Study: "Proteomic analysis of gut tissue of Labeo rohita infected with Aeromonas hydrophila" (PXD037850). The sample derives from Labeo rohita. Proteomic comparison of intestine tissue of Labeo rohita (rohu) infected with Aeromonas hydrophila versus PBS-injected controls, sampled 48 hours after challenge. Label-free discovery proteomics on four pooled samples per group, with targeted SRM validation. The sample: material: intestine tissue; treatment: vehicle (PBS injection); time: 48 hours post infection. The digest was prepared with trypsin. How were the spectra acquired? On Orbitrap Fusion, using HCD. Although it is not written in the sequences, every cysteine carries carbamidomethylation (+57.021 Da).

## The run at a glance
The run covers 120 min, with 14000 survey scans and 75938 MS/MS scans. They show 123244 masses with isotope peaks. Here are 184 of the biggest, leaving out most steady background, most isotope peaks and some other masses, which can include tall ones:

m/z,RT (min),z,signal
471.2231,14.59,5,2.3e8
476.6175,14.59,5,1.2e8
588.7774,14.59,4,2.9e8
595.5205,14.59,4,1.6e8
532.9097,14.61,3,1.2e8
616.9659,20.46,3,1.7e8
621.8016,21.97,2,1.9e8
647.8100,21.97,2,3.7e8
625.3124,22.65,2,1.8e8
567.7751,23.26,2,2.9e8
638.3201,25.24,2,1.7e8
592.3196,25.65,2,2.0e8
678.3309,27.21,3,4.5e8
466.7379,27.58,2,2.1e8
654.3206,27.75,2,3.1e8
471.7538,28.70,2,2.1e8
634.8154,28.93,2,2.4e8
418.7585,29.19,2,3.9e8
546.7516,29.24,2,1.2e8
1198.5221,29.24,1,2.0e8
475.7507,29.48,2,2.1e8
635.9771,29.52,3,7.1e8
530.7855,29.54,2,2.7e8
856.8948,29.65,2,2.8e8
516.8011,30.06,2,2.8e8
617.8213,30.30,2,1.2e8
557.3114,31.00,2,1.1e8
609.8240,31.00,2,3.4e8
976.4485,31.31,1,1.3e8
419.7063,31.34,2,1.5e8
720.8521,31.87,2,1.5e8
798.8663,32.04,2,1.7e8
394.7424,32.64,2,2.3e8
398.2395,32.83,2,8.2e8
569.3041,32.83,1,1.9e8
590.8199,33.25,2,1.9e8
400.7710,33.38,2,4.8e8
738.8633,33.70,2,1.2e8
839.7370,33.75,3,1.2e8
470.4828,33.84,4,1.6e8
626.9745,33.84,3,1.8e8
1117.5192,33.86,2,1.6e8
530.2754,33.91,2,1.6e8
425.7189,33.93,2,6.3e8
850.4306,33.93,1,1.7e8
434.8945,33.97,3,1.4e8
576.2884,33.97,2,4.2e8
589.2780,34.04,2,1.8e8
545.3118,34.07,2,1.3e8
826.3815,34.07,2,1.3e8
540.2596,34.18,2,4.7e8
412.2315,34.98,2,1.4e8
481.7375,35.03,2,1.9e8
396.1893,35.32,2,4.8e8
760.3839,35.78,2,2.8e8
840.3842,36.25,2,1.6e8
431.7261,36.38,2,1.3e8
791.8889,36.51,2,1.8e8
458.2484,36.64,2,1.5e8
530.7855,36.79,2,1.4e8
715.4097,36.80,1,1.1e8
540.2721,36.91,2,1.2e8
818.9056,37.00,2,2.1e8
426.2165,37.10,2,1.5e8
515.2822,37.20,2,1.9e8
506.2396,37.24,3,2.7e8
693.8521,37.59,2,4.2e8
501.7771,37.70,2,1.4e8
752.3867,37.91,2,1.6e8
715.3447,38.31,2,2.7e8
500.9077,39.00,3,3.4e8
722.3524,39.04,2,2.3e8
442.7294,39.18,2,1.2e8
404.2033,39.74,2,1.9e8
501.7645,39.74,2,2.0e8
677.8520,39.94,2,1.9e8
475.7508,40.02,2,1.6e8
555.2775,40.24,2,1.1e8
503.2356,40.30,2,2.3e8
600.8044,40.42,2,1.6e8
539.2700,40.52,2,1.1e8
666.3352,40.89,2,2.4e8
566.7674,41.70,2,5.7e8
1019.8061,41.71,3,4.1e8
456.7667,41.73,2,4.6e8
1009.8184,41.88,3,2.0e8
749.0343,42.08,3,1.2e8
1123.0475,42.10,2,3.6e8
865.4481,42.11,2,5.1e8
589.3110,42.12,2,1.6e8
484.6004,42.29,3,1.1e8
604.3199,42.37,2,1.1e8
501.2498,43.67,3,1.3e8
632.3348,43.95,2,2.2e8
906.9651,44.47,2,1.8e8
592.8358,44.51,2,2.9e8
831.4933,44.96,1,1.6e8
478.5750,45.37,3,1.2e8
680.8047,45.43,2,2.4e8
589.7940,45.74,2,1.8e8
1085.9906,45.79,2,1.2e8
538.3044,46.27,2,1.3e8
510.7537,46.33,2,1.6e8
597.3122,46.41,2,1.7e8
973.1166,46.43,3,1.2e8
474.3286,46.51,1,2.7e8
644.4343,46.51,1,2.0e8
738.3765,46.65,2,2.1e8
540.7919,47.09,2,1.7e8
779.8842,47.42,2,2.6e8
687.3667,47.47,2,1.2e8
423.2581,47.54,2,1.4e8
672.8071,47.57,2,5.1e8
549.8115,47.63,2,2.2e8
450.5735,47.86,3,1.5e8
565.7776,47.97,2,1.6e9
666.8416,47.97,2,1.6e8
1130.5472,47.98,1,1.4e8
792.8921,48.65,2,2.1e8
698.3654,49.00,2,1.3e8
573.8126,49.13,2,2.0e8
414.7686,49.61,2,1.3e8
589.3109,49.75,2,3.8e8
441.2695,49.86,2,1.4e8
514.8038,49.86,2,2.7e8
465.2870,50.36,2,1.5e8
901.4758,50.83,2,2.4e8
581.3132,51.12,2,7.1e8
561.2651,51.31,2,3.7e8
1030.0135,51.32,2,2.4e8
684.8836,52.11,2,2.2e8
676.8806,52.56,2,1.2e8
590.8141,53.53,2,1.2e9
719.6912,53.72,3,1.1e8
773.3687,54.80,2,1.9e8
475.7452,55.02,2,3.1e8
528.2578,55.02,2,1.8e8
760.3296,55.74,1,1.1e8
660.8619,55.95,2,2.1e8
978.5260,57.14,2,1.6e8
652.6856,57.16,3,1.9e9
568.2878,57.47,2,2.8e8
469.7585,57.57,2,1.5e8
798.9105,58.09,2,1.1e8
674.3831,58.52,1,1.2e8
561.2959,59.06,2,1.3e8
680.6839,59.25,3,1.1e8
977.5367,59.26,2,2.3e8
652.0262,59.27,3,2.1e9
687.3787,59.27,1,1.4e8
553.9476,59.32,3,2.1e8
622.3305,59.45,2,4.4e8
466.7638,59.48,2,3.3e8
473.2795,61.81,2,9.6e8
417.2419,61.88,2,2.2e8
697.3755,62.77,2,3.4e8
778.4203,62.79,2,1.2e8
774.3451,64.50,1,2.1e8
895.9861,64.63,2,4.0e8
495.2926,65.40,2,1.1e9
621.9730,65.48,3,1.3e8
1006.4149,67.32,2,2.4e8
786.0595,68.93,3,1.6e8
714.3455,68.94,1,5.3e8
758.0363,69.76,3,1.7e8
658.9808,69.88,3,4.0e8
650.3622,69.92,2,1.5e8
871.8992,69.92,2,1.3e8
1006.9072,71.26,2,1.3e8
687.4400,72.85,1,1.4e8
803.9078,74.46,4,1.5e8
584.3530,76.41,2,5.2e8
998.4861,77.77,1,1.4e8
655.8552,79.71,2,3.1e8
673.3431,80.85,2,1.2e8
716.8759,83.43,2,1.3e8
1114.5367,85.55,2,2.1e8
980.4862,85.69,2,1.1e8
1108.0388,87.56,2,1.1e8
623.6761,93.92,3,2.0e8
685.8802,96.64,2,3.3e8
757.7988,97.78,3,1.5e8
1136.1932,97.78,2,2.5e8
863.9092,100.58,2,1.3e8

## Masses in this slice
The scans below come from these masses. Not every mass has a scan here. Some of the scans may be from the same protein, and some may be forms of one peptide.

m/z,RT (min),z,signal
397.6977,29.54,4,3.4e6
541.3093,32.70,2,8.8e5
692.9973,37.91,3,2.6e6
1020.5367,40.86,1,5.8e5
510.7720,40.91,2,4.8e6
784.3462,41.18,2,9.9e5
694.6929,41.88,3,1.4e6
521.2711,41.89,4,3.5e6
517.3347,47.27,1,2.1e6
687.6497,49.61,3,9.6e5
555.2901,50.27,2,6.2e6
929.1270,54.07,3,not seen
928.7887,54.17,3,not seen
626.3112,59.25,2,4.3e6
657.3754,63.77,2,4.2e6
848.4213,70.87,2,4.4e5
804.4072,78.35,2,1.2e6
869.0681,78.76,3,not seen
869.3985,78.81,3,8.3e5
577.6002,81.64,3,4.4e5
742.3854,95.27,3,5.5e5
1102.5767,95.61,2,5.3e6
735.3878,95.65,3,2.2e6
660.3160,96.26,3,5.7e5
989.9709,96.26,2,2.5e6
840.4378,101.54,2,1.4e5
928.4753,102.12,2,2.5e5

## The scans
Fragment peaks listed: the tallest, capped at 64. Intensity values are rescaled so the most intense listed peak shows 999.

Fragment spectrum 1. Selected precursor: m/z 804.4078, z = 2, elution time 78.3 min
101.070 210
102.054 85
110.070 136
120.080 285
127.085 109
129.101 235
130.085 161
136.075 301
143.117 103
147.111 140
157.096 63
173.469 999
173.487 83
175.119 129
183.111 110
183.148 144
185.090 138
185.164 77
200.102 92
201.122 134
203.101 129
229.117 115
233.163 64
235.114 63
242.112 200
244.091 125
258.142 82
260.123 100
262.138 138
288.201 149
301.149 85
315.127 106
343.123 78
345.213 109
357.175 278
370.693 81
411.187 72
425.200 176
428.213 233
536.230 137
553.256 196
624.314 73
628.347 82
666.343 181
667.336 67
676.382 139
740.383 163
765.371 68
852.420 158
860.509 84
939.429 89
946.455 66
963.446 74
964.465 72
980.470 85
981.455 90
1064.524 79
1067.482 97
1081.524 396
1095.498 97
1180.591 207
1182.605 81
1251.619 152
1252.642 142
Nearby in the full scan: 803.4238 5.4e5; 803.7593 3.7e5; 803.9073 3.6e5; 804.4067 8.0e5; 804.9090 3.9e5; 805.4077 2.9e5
Peak identities: 101.070 Imm-Q; 129.101 y_1-H2O; 130.085 y_1-NH3; 136.075 Imm-Y; 147.111 y_1; 201.122 a_2; 229.117 b_2; 262.138 y_2; 315.127 internal DQA; 357.175 b_3; 411.187 b_4-NH3; 425.200 y_3; 428.213 b_4; 536.230 y_4-NH3; 553.256 y_4; 666.343 y_5; 852.420 y_6; 963.446 y_7-NH3; 980.470 y_7; 1081.524 y_8; 1180.591 y_9; 1251.619 y_10
Likeliest peptide: LDQAVTQWLQYDK [very strong, 99%]
Protein: Phosphoglucomutase-2 (H4Q32_005404, A0ABQ8N0L7)

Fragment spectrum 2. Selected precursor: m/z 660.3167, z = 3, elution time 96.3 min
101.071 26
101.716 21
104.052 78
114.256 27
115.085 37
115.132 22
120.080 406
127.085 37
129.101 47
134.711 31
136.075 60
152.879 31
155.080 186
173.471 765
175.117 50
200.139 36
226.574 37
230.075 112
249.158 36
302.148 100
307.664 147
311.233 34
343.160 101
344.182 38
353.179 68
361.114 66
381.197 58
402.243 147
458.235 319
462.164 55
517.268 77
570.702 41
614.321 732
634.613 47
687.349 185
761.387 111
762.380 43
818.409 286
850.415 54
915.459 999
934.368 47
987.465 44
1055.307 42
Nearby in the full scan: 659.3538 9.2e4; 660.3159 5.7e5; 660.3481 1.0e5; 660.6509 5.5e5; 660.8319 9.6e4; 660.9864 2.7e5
Peak identities: 104.052 Imm-M; 120.080 Imm-F; 127.085 internal PG-CO; 155.080 internal PG; 175.117 y_1; 230.075 internal DN; 302.148 internal PGF; 307.664 y_5²⁺; 343.160 internal IDN; 361.114 b_4; 381.197 y_6²⁺; 402.243 y_3; 458.235 y_8²⁺; 462.164 b_5; 517.268 y_4; 614.321 y_5; 761.387 y_6; 818.409 y_7; 915.459 y_8
Likeliest peptide: GGMDTFIDNLPGFPDNIR [very strong, 99%]
Protein: Adipocyte plasma membrane-associated protein (ROHU_019922, A0A498NDS9)

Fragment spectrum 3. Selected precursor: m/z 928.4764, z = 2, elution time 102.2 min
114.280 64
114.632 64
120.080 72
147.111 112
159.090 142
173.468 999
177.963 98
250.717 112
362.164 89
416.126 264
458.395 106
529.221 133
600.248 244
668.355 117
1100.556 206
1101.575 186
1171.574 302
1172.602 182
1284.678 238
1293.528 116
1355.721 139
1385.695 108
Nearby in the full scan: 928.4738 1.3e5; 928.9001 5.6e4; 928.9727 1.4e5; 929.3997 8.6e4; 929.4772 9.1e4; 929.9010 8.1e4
Peak identities: 120.080 Imm-F; 147.111 y_1; 668.355 y_6; 1100.556 y_10; 1171.574 y_11; 1284.678 y_12; 1355.721 y_13
Likeliest peptide: DGVSAAAIAGEFVSYLASK [strong, 90%]
Protein: Phosphoglucomutase-2 (H4Q32_005404, A0ABQ8N0L7)

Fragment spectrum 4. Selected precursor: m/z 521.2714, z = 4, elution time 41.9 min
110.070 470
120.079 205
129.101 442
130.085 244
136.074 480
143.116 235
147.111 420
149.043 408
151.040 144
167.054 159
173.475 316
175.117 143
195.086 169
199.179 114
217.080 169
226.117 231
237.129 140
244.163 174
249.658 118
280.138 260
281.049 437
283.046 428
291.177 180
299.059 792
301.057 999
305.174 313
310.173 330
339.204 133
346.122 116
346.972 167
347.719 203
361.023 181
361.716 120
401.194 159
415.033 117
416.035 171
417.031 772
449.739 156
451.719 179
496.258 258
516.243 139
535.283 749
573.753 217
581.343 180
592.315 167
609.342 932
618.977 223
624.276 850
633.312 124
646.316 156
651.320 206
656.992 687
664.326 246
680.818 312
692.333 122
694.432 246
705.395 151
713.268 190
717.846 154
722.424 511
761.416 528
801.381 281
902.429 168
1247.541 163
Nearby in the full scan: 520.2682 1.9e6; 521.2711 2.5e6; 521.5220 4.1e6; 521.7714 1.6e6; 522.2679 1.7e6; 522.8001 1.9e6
Peak identities: 110.070 Imm-H; 129.101 y_1-H2O; 130.085 y_1-NH3; 136.074 Imm-Y; 147.111 y_1; 217.080 internal TD; 226.117 internal PQ; 305.174 b_5²⁺; 310.173 y_2; 346.122 internal TDE; 361.716 b_6²⁺; 401.194 y_6²⁺; 451.719 y_7²⁺; 496.258 internal NRPQ; 516.243 y_8²⁺; 535.283 y_4; 573.753 y_9²⁺; 581.343 a_5; 592.315 b_5-NH3; 609.342 b_5; 618.977 y_15³⁺; 624.276 y_10²⁺; 646.316 y_5-H2O; 656.992 y_16³⁺; 664.326 y_5; 680.818 y_11²⁺; 694.432 a_6; 705.395 b_6-NH3; 722.424 b_6; 801.381 y_6; 902.429 y_7; 1247.541 y_10
Likeliest peptide: LNRPQIITDETHEPQYK [very strong, 99%]
Protein: Adipocyte plasma membrane-associated protein (ROHU_019922, A0A498NDS9)

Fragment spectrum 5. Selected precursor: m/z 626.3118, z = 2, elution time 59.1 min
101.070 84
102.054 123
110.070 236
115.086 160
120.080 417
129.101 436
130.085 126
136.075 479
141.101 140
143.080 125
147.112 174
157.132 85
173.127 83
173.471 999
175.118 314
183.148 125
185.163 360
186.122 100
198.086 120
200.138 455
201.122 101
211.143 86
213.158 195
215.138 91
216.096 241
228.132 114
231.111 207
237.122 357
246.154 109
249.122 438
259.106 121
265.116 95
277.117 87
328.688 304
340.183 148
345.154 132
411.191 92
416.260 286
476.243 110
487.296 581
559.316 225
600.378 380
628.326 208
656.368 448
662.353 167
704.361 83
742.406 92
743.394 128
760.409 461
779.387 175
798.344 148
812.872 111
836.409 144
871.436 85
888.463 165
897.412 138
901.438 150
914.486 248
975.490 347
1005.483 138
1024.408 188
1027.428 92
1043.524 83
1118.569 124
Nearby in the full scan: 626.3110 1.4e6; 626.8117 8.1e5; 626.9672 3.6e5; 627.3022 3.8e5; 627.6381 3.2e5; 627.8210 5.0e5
Peak identities: 101.070 Imm-Q; 102.054 a_1; 120.080 Imm-F; 175.118 y_1; 246.154 y_2; 249.122 a_2; 259.106 b_2-H2O; 277.117 b_2; 345.154 internal CIA; 416.260 y_4; 487.296 y_5; 600.378 y_6; 760.409 y_7; 871.436 y_8-NH3; 888.463 y_8; 975.490 y_9
Likeliest peptide: EFSQCIAGLAR [very strong, 99%]
Protein: Protein S100-A5 (H4Q32_017650, A0ABQ8LXB2)

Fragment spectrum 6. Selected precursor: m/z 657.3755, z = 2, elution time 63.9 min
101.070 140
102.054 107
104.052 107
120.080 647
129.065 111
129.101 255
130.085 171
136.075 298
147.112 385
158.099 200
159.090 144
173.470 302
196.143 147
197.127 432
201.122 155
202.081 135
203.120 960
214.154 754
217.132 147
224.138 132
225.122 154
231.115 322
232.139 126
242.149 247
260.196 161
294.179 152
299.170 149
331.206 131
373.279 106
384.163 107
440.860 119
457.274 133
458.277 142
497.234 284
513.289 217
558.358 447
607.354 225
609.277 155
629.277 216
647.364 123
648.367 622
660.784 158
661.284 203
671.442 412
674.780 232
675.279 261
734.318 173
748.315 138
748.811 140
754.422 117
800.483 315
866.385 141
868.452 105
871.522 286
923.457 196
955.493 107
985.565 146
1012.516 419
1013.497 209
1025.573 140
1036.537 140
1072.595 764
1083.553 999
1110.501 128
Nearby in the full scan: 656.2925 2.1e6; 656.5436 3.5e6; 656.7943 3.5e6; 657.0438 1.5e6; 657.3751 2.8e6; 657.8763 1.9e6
Peak identities: 101.070 a_1; 102.054 Imm-E; 129.101 y_1-H2O; 130.085 y_1-NH3; 147.112 y_1; 214.154 a_2; 224.138 b_2-H2O; 225.122 b_2-NH3; 242.149 b_2; 260.196 y_2; 299.170 internal LGQ; 373.279 y_3; 497.234 b_5-NH3; 558.358 y_5; 648.367 parent-H2O²⁺; 671.442 y_6; 800.483 y_7; 871.522 y_8; 923.457 b_9-H2O; 985.565 y_9; 1036.537 b_10-H2O; 1072.595 y_10
Likeliest peptide: QLSNAELGQLIK [very strong, 99%]
Protein: Protein S100-A5 (H4Q32_017650, A0ABQ8LXB2)
Further peaks fit a co-eluting peptide: MVAGSNFYIVGR (2+, m/z 657.34): 231.115 b_2; 232.139 y_2; 331.206 y_3; 607.354 y_5; 754.422 y_6; 955.493 y_8; 1012.516 y_9; 1083.553 y_10

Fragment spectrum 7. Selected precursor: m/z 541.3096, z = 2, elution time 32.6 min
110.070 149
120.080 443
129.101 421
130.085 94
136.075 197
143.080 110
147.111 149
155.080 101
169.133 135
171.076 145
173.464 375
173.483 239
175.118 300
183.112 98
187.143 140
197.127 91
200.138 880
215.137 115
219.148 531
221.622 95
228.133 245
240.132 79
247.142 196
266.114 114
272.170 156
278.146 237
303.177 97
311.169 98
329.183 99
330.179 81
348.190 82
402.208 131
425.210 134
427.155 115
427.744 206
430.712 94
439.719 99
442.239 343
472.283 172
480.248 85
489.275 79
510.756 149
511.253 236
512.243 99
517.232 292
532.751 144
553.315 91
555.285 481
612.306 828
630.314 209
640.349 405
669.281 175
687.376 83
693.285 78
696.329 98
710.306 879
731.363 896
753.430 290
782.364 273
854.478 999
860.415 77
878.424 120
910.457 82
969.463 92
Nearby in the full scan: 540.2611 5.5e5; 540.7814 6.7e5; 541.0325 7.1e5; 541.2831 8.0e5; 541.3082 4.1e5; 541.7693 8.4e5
Peak identities: 110.070 Imm-H; 175.118 y_1; 200.138 a_2; 228.133 b_2; 311.169 b_3-H2O; 329.183 b_3; 427.744 y_7²⁺; 553.315 y_4; 640.349 y_5; 753.430 y_6; 854.478 y_7
Likeliest peptide: NITLSHQLR [very strong, 99%]
Protein: Phosphoglucomutase-2 (H4Q32_005404, A0ABQ8N0L7)

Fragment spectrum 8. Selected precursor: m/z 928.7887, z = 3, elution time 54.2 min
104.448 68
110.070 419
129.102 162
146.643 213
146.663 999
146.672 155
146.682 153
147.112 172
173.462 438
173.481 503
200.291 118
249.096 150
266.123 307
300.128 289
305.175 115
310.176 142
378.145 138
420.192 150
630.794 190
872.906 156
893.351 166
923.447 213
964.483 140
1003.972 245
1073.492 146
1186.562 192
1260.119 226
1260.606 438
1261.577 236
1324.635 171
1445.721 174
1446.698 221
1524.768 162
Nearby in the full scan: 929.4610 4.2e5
Peak identities: 110.070 Imm-H; 129.102 y_1-H2O; 147.112 y_1; 249.096 b_2-NH3; 266.123 b_2; 310.176 y_2; 630.794 b_11²⁺; 1073.492 y_8; 1186.562 y_9; 1260.119 y_21²⁺; 1260.606 b_11; 1524.768 y_12
Likeliest peptide: HQSELRPGEPEPQILDYQTQQYK [strong, 90%]
Protein: Peroxisomal acyl-coenzyme A oxidase 1 (ROHU_027847, A0A498M7H7)

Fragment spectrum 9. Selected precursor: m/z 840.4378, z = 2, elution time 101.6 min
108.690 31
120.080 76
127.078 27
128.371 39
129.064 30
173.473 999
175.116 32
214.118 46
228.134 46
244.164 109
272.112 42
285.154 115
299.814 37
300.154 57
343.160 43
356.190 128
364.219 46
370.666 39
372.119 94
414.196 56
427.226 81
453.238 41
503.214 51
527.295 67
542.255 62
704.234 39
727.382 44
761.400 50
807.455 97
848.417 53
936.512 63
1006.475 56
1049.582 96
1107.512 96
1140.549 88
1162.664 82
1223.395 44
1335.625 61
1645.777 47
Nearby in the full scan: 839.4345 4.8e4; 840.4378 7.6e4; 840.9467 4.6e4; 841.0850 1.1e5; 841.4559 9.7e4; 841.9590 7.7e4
Peak identities: 214.118 b_2; 244.164 y_2; 285.154 b_3; 356.190 b_4; 427.226 b_5; 527.295 y_4; 1140.549 y_9
Likeliest peptide: [Carbamyl]-GIAAAIEQNLEPWPK [strong, 90%]
Protein: Phosphoglucomutase-2 (H4Q32_005404, A0ABQ8N0L7)

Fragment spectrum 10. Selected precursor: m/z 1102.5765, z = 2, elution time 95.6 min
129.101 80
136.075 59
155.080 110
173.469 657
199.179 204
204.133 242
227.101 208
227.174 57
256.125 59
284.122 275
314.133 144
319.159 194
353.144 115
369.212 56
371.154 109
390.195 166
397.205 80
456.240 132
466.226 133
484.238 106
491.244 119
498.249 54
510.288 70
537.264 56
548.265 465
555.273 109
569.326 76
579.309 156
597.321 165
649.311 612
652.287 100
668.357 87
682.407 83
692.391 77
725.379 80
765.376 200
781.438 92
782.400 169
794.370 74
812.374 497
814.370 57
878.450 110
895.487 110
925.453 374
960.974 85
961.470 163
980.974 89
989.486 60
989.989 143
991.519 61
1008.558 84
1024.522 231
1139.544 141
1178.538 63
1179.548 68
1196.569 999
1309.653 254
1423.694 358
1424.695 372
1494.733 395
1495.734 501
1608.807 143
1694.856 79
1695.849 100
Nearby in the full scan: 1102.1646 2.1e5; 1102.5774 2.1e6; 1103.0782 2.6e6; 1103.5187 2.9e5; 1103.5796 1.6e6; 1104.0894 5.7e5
Peak identities: 129.101 y_1-H2O; 136.075 Imm-Y; 155.080 internal GP; 199.179 a_2; 204.133 y_2; 227.101 internal PE; 227.174 b_2; 284.122 internal GPE; 314.133 internal PES; 319.159 y_3; 371.154 internal GPES; 390.195 y_4; 397.205 internal IGPE; 491.244 y_5; 498.249 internal PESLA; 510.288 b_5; 548.265 y_6; 569.326 a_6; 579.309 b_6-H2O; 597.321 b_6; 649.311 y_7; 692.391 b_7-H2O; 781.438 b_8; 794.370 y_8-H2O; 812.374 y_8; 878.450 b_9-NH3; 895.487 b_9; 925.453 y_9; 960.974 y_19²⁺; 961.470 y_19²⁺ isotope; 980.974 y_20-NH3²⁺; 989.486 y_20²⁺; 1008.558 b_10; 1024.522 y_10; 1139.544 y_11; 1179.548 y_12-NH3; 1196.569 y_12; 1309.653 y_13; 1423.694 y_14; 1424.695 y_14 isotope; 1494.733 y_15; 1495.734 y_15 isotope; 1694.856 y_17; 1695.849 y_17 isotope
Likeliest peptide: LIGPESLANIGDVLYTGTADGK [very strong, 99%]
Protein: Adipocyte plasma membrane-associated protein (ROHU_019922, A0A498NDS9)

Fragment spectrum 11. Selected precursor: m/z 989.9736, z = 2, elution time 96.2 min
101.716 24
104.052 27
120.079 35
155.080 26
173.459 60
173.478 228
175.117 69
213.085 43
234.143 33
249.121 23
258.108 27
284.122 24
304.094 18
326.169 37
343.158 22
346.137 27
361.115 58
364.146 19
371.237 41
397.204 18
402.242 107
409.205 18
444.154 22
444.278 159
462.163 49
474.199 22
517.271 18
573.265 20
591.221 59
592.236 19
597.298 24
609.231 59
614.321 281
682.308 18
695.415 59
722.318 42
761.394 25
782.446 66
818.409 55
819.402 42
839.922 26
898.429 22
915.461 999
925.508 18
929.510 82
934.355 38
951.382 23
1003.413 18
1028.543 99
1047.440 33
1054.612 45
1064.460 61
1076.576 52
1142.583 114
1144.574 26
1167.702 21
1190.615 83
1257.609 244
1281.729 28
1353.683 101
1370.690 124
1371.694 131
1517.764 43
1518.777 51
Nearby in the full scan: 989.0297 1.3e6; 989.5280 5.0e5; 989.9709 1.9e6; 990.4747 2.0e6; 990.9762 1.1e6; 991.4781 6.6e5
The same neutral mass as scan 2, at another charge and at about the same time. The peaks in common include that scan's b_5, y_1, y_3, y_4, y_5, y_6, y_7 and y_8.
Peak identities: 104.052 Imm-M; 120.079 Imm-F; 155.080 internal PG; 175.117 y_1; 213.085 internal PD; 249.121 internal TF; 304.094 internal GMD; 343.158 internal IDN; 346.137 internal DTF-H2O; 361.115 b_4; 364.146 internal DTF; 402.242 y_3; 444.154 b_5-H2O; 462.163 b_5; 517.271 y_4; 591.221 b_6-H2O; 597.298 y_5-NH3; 609.231 b_6; 614.321 y_5; 722.318 b_7; 761.394 y_6; 818.409 y_7; 898.429 y_8-NH3; 915.461 y_8; 934.355 b_9-NH3; 951.382 b_9; 1028.543 y_9; 1047.440 b_10-NH3; 1064.460 b_10; 1142.583 y_10; 1257.609 y_11; 1353.683 y_12-NH3; 1370.690 y_12; 1371.694 y_12 isotope; 1517.764 y_13; 1518.777 y_13 isotope
Likeliest peptide: GGMDTFIDNLPGFPDNIR [very strong, 99%]
Protein: Adipocyte plasma membrane-associated protein (ROHU_019922, A0A498NDS9)

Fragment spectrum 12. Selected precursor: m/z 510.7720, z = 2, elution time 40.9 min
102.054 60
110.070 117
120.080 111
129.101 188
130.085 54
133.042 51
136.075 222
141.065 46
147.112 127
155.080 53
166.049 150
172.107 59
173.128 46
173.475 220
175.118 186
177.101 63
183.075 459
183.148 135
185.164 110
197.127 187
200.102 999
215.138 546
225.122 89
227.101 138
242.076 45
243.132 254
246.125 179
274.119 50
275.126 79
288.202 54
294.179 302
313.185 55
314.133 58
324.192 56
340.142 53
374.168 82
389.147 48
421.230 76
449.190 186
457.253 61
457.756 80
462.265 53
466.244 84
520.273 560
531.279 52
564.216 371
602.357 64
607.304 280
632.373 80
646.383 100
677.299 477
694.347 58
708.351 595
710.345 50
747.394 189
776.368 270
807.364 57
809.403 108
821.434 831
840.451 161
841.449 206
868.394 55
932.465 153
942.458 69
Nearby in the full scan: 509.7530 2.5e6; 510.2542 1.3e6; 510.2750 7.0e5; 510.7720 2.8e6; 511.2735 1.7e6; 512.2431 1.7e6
Peak identities: 102.054 Imm-E; 120.080 Imm-F; 129.101 y_1-H2O; 130.085 y_1-NH3; 147.112 y_1; 172.107 a_2; 183.075 b_2-NH3; 197.127 internal IT-H2O; 200.102 b_2; 215.138 internal IT; 227.101 internal PE; 294.179 y_2; 313.185 b_3; 314.133 internal SPE; 374.168 internal PEF; 466.244 y_8-H2O²⁺; 520.273 y_4; 607.304 y_5; 708.351 y_6; 821.434 y_7; 932.465 y_8-NH3
Likeliest peptide: AQITSPEFK [very strong, 99%]
Protein: Protein S100-A5 (H4Q32_017650, A0ABQ8LXB2)
Further peaks fit a co-eluting peptide: ELVLDNCR (2+, m/z 509.75): 175.118 y_1; 243.132 b_2; 449.190 y_3; 564.216 y_4; 677.299 y_5; 776.368 y_6

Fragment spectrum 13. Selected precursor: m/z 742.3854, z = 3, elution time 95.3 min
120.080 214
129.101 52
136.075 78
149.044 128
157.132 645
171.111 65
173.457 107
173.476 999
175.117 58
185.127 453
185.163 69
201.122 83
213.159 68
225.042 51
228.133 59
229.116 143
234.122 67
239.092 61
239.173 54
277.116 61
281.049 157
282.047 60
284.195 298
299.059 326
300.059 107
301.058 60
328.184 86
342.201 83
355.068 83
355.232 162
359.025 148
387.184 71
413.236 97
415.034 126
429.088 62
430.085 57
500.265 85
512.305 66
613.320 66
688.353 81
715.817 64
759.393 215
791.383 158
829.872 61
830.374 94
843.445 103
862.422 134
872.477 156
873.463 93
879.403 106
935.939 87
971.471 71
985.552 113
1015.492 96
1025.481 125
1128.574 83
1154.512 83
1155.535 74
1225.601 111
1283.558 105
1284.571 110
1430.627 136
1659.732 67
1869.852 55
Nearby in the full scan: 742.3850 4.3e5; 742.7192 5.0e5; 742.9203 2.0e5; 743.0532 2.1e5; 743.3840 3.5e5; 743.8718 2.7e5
Peak identities: 120.080 Imm-F; 129.101 y_1-H2O; 136.075 Imm-Y; 157.132 a_2; 185.127 b_2; 284.195 b_3; 328.184 internal VEV; 342.201 internal IVE; 355.232 b_4; 387.184 y_7-H2O²⁺; 413.236 internal AIVE; 715.817 y_12²⁺; 791.383 y_7; 829.872 y_14²⁺; 830.374 y_14²⁺ isotope; 862.422 y_8; 879.403 y_15²⁺; 935.939 y_16²⁺; 971.471 y_17²⁺; 1025.481 y_9; 1154.512 y_10; 1283.558 y_11; 1284.571 y_11 isotope; 1430.627 y_12
Likeliest peptide: AIVAIVEVFEEYAGTDDQKK [very strong, 99%]
Protein: Protein S100-A5 (H4Q32_017650, A0ABQ8LXB2)

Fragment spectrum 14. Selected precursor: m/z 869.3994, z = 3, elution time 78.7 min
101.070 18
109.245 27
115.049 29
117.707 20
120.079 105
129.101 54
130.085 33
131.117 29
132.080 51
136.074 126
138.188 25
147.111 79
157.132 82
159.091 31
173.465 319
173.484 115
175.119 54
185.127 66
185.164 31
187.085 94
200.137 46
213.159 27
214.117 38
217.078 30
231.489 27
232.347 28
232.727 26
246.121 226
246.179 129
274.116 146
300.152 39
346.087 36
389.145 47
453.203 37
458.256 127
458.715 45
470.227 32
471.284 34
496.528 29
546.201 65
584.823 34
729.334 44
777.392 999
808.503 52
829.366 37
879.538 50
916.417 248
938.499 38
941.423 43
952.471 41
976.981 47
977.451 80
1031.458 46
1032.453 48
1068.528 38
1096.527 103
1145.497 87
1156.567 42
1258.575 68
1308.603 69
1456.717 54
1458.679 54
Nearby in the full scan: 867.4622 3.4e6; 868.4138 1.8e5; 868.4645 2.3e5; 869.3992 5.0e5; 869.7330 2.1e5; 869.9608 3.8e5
Peak identities: 101.070 Imm-Q; 136.074 Imm-Y; 159.091 Imm-W; 175.119 y_1; 246.121 a_2; 274.116 b_2; 389.145 b_3; 458.715 y_7²⁺; 916.417 y_7; 1031.458 y_8; 1032.453 y_8 isotope; 1145.497 y_9; 1258.575 y_10; 1458.679 y_12
Likeliest peptide: SWDTEEALQSSLLNDPYQDTHR as its M+1 isotope [strong, 90%]
Protein: Phosphoglucomutase-2 (H4Q32_005404, A0ABQ8N0L7)

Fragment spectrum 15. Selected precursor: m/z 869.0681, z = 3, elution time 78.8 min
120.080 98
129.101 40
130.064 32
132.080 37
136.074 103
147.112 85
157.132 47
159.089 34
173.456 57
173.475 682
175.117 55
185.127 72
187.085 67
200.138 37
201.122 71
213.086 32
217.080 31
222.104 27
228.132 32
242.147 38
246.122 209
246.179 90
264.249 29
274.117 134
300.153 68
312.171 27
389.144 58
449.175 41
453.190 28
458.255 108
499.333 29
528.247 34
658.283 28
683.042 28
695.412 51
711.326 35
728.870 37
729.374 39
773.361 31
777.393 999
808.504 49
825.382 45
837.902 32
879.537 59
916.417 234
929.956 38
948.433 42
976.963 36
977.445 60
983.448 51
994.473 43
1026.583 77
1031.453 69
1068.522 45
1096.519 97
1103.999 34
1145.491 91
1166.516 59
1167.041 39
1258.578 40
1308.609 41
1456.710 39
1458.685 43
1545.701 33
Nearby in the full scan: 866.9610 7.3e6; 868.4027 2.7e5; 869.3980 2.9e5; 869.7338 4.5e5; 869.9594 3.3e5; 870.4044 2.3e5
Peak identities: 136.074 Imm-Y; 159.089 Imm-W; 175.117 y_1; 246.122 a_2; 274.117 b_2; 312.171 y_2; 389.144 b_3; 528.247 y_4; 773.361 y_13²⁺; 916.417 y_7; 1031.453 y_8; 1145.491 y_9; 1166.516 y_20²⁺; 1258.578 y_10; 1458.685 y_12; 1545.701 y_13
Likeliest peptide: SWDTEEALQSSLLNDPYQDTHR [strong, 90%]
Protein: Phosphoglucomutase-2 (H4Q32_005404, A0ABQ8N0L7)

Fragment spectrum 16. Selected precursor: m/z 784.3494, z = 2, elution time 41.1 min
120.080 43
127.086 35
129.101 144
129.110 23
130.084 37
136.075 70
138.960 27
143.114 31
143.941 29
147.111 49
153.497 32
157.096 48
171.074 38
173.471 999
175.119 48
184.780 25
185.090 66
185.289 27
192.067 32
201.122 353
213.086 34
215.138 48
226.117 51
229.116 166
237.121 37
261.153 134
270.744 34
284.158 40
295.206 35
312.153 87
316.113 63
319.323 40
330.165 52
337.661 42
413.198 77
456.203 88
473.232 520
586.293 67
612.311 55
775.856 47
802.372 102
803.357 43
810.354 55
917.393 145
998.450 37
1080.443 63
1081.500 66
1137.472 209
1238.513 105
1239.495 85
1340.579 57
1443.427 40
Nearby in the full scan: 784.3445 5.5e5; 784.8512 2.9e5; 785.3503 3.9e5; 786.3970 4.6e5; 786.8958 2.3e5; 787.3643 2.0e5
Peak identities: 129.101 y_1-H2O; 130.084 y_1-NH3; 136.075 Imm-Y; 147.111 y_1; 185.090 internal PD-CO; 201.122 a_2; 213.086 internal PD; 215.138 internal LT; 226.117 internal QP; 229.116 b_2; 261.153 y_2; 312.153 b_3-H2O; 330.165 b_3; 413.198 b_4-H2O; 456.203 y_4-NH3; 473.232 y_4; 802.372 y_7; 917.393 y_8; 1080.443 y_9; 1137.472 y_10; 1238.513 y_11
Likeliest peptide: DLTTGYDSNQPDNK [very strong, 99%]
Protein: Phosphoglucomutase-2 (H4Q32_005404, A0ABQ8N0L7)

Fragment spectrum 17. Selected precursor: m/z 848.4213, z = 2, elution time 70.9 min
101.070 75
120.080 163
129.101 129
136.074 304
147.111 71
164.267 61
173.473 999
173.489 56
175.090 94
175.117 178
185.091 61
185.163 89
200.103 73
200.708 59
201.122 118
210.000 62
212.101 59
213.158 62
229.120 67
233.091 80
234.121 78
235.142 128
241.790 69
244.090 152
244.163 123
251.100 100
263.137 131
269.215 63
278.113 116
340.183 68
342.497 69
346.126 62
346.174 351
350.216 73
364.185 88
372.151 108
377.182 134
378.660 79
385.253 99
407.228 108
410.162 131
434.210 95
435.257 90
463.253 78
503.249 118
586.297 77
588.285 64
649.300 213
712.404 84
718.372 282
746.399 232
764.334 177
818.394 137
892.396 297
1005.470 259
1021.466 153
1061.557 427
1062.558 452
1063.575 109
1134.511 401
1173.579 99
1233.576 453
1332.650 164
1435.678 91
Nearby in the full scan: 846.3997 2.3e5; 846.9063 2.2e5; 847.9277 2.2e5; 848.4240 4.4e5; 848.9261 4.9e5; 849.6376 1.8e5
Peak identities: 101.070 Imm-Q; 136.074 Imm-Y; 175.117 y_1; 233.091 b_2-H2O; 251.100 b_2; 346.174 b_3-H2O; 364.185 b_3; 434.210 y_3; 435.257 a_4; 463.253 b_4; 503.249 y_9²⁺; 649.300 y_6; 764.334 y_7; 892.396 y_8; 1005.470 y_9; 1134.511 y_10; 1233.576 y_11; 1332.650 y_12
Likeliest peptide: YSLVVELQDGGTCVR [very strong, 99%]
Protein: Adipocyte plasma membrane-associated protein (ROHU_019922, A0A498NDS9)

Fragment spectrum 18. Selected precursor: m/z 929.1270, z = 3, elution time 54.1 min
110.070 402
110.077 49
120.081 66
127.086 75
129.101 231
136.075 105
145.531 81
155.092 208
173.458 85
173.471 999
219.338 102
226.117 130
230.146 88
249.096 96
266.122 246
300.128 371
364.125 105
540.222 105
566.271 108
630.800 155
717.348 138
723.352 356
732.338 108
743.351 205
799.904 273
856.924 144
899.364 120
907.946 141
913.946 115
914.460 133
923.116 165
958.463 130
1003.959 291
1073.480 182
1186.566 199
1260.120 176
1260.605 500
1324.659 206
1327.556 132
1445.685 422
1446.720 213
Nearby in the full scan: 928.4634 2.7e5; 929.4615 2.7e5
Peak identities: 110.070 Imm-H; 129.101 y_1-H2O; 136.075 Imm-Y; 249.096 b_2-NH3; 266.122 b_2; 566.271 b_10²⁺; 630.800 b_11²⁺; 743.351 b_13²⁺; 799.904 b_14²⁺; 913.946 b_16²⁺; 923.116 parent-NH3³⁺; 958.463 y_7; 1073.480 y_8; 1186.566 y_9; 1260.120 y_21²⁺; 1260.605 b_11
Likeliest peptide: HQSELRPGEPEPQILDYQTQQYK as its M+1 isotope [strong, 90%]
Protein: Peroxisomal acyl-coenzyme A oxidase 1 (ROHU_027847, A0A498M7H7)

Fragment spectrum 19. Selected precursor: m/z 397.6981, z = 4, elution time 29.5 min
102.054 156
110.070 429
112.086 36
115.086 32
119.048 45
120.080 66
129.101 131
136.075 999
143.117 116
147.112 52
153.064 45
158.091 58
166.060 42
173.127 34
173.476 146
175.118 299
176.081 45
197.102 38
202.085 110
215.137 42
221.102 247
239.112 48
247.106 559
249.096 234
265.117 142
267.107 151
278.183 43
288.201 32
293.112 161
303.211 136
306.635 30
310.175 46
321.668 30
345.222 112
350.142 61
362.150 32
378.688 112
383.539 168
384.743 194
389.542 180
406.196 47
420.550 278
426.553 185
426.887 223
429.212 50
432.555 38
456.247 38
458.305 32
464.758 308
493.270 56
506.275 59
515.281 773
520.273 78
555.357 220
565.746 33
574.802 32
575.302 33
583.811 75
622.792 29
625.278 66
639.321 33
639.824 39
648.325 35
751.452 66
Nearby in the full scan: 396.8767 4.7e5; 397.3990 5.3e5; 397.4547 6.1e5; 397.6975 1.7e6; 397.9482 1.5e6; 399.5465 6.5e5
Peak identities: 102.054 a_1; 110.070 Imm-H; 112.086 Imm-R-NH3; 136.075 Imm-Y; 158.091 y_1-NH3; 175.118 y_1; 221.102 internal HT-H2O; 239.112 internal HT; 249.096 internal EH-H2O; 265.117 a_2; 267.107 internal EH; 278.183 y_5²⁺; 288.201 y_2; 293.112 b_2; 310.175 y_8³⁺; 345.222 y_3; 384.743 y_7²⁺; 389.542 y_10³⁺; 432.555 y_11³⁺; 456.247 y_8-NH3²⁺; 458.305 y_4; 464.758 y_8²⁺; 506.275 y_9-H2O²⁺; 515.281 y_9²⁺; 555.357 y_5; 574.802 y_10-H2O²⁺; 575.302 y_10-NH3²⁺; 583.811 y_10²⁺; 639.321 y_11-H2O²⁺; 639.824 y_11-NH3²⁺; 648.325 y_11²⁺; 751.452 y_7-NH3
Likeliest peptide: EYEHTCGRPLGIR [very strong, 99%]
Protein: Adipocyte plasma membrane-associated protein (ROHU_019922, A0A498NDS9)

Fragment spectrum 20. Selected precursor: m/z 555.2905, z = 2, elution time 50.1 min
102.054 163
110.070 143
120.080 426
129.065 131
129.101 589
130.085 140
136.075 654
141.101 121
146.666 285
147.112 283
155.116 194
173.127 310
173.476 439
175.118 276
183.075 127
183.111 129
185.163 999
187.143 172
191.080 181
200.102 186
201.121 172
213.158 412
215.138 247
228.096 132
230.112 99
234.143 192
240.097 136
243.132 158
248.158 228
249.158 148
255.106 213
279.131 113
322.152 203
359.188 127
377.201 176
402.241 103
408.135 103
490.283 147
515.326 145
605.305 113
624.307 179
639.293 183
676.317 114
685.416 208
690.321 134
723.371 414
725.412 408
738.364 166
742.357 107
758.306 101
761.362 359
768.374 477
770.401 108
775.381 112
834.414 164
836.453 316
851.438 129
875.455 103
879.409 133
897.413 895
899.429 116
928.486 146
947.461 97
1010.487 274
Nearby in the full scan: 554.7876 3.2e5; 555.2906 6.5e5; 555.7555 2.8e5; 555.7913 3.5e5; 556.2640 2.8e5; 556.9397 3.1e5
Peak identities: 102.054 Imm-E; 129.101 y_1-H2O; 130.085 y_1-NH3; 136.075 Imm-Y; 147.112 y_1; 185.163 a_2; 213.158 b_2; 248.158 y_2; 359.188 y_3-H2O; 377.201 y_3; 408.135 internal EYD; 490.283 y_4; 605.305 y_5; 768.374 y_6; 879.409 y_7-H2O; 897.413 y_7; 1010.487 y_8
Likeliest peptide: VLEYDIETK [very strong, 99%]
Protein: Adipocyte plasma membrane-associated protein (ROHU_019922, A0A498NDS9)

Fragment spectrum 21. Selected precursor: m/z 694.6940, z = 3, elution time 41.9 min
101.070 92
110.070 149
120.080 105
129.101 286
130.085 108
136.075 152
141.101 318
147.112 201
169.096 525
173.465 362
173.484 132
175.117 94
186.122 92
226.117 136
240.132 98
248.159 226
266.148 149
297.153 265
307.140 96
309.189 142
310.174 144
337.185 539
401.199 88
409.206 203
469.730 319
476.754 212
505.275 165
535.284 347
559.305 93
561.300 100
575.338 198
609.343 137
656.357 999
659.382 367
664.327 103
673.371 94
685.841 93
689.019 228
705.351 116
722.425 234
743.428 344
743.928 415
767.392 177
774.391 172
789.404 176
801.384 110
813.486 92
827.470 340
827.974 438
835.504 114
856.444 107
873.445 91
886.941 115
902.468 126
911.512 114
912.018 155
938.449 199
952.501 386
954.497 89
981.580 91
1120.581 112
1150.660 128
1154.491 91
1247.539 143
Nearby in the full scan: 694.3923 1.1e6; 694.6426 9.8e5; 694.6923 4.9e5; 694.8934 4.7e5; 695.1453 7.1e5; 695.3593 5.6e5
Same neutral mass as scan 4, in a different charge state and at about the same time. Shared peaks include scan 4's b_6, y_1, y_2, y_4, y_5, y_6, y_6²⁺ and y_10.
Peak identities: 101.070 Imm-Q; 110.070 Imm-H; 129.101 y_1-H2O; 130.085 y_1-NH3; 136.075 Imm-Y; 147.112 y_1; 310.174 y_2; 401.199 y_6²⁺; 535.284 y_4; 609.343 b_5; 664.327 y_5; 689.019 parent-NH3³⁺; 722.425 b_6; 774.391 b_13²⁺; 801.384 y_6; 835.504 b_7; 886.941 b_15²⁺; 1247.539 y_10
Likeliest peptide: LNRPQIITDETHEPQYK [very strong, 99%]
Protein: Adipocyte plasma membrane-associated protein (ROHU_019922, A0A498NDS9)

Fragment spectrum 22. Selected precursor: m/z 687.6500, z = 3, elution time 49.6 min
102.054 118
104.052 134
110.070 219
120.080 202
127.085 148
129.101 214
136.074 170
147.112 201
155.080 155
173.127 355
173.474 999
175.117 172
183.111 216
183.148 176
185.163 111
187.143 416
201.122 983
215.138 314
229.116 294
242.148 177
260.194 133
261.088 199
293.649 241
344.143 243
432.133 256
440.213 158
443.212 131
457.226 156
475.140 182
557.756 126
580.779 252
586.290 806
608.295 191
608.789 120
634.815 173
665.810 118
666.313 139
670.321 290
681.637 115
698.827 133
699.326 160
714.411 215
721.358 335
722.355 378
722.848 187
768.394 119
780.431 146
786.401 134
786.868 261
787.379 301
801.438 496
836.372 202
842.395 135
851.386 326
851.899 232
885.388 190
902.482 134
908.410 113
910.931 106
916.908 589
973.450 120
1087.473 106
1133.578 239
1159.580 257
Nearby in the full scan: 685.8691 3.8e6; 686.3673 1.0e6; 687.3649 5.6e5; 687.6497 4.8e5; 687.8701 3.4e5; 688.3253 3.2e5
Peak identities: 102.054 a_1; 104.052 Imm-M; 110.070 Imm-H; 120.080 Imm-F; 175.117 y_1; 201.122 a_2; 229.116 b_2; 608.295 y_10²⁺; 665.810 y_11²⁺; 666.313 y_11²⁺ isotope; 681.637 parent-H2O³⁺; 721.358 y_6; 722.355 y_12²⁺; 786.868 y_13²⁺; 836.372 y_7; 842.395 y_14-H2O²⁺; 851.386 y_14²⁺; 908.410 y_15-NH3²⁺; 916.908 y_15²⁺; 973.450 y_8; 1087.473 y_9
Likeliest peptide: EVMEELDKNHDGEVNFR [very strong, 99%]
Protein: Protein S100-A5 (H4Q32_017650, A0ABQ8LXB2)

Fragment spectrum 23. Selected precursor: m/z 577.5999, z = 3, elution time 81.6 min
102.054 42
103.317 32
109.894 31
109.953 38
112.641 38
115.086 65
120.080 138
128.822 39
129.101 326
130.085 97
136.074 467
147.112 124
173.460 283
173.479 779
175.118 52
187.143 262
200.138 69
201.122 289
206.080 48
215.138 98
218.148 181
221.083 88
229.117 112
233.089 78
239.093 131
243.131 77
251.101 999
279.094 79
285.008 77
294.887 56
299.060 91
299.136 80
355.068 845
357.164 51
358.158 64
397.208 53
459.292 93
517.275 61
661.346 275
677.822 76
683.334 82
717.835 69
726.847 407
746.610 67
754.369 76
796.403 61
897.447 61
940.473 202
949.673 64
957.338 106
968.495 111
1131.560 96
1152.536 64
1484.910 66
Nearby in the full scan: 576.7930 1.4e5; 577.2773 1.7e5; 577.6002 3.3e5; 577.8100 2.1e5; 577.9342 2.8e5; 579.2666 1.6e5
Peak identities: -
Likeliest peptide: unassigned

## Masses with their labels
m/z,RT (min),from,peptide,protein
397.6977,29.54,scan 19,EYEHTCGRPLGIR,Adipocyte plasma membrane-associated protein (A0A498NDS9)
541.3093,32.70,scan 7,NITLSHQLR,Phosphoglucomutase-2 (A0ABQ8N0L7)
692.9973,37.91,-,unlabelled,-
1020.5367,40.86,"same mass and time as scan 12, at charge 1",AQITSPEFK,Protein S100-A5 (A0ABQ8LXB2)
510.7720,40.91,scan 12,AQITSPEFK,Protein S100-A5 (A0ABQ8LXB2)
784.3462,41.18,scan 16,DLTTGYDSNQPDNK,Phosphoglucomutase-2 (A0ABQ8N0L7)
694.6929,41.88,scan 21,LNRPQIITDETHEPQYK,Adipocyte plasma membrane-associated protein (A0A498NDS9)
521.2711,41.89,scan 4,LNRPQIITDETHEPQYK,Adipocyte plasma membrane-associated protein (A0A498NDS9)
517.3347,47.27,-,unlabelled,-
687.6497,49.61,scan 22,EVMEELDKNHDGEVNFR,Protein S100-A5 (A0ABQ8LXB2)
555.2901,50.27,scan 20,VLEYDIETK,Adipocyte plasma membrane-associated protein (A0A498NDS9)
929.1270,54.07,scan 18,HQSELRPGEPEPQILDYQTQQYK as its M+1 isotope,Peroxisomal acyl-coenzyme A oxidase 1 (A0A498M7H7)
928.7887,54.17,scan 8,HQSELRPGEPEPQILDYQTQQYK,Peroxisomal acyl-coenzyme A oxidase 1 (A0A498M7H7)
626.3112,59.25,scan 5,EFSQCIAGLAR,Protein S100-A5 (A0ABQ8LXB2)
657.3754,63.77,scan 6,QLSNAELGQLIK,Protein S100-A5 (A0ABQ8LXB2)
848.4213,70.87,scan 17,YSLVVELQDGGTCVR,Adipocyte plasma membrane-associated protein (A0A498NDS9)
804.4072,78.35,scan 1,LDQAVTQWLQYDK,Phosphoglucomutase-2 (A0ABQ8N0L7)
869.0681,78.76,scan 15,SWDTEEALQSSLLNDPYQDTHR,Phosphoglucomutase-2 (A0ABQ8N0L7)
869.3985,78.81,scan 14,SWDTEEALQSSLLNDPYQDTHR as its M+1 isotope,Phosphoglucomutase-2 (A0ABQ8N0L7)
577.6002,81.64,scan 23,unlabelled,-
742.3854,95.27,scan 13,AIVAIVEVFEEYAGTDDQKK,Protein S100-A5 (A0ABQ8LXB2)
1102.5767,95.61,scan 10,LIGPESLANIGDVLYTGTADGK,Adipocyte plasma membrane-associated protein (A0A498NDS9)
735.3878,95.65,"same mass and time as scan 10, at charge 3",LIGPESLANIGDVLYTGTADGK,Adipocyte plasma membrane-associated protein (A0A498NDS9)
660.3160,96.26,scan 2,GGMDTFIDNLPGFPDNIR,Adipocyte plasma membrane-associated protein (A0A498NDS9)
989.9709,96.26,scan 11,GGMDTFIDNLPGFPDNIR,Adipocyte plasma membrane-associated protein (A0A498NDS9)
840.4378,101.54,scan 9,[Carbamyl]-GIAAAIEQNLEPWPK,Phosphoglucomutase-2 (A0ABQ8N0L7)
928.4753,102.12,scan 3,DGVSAAAIAGEFVSYLASK,Phosphoglucomutase-2 (A0ABQ8N0L7)

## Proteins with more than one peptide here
- Scans 1, 3, 7, 9, 14, 15 and 16: 6 peptides of Phosphoglucomutase-2 (H4Q32_005404, A0ABQ8N0L7). These scans cover residues 13-25, 189-225, 438-465 and 519-532 of its 611 residues.
- Scans 2, 4, 10, 11, 17, 19, 20 and 21: 6 peptides of Adipocyte plasma membrane-associated protein (ROHU_019922, A0A498NDS9). These scans cover residues 12-28, 98-119, 143-155, 238-246, 291-308 and 360-374 of its 415 residues.
- Scans 5, 6, 12, 13 and 22: 5 peptides of Protein S100-A5 (H4Q32_017650, A0ABQ8LXB2). These scans cover residues 7-47 and 57-84 of its 106 residues.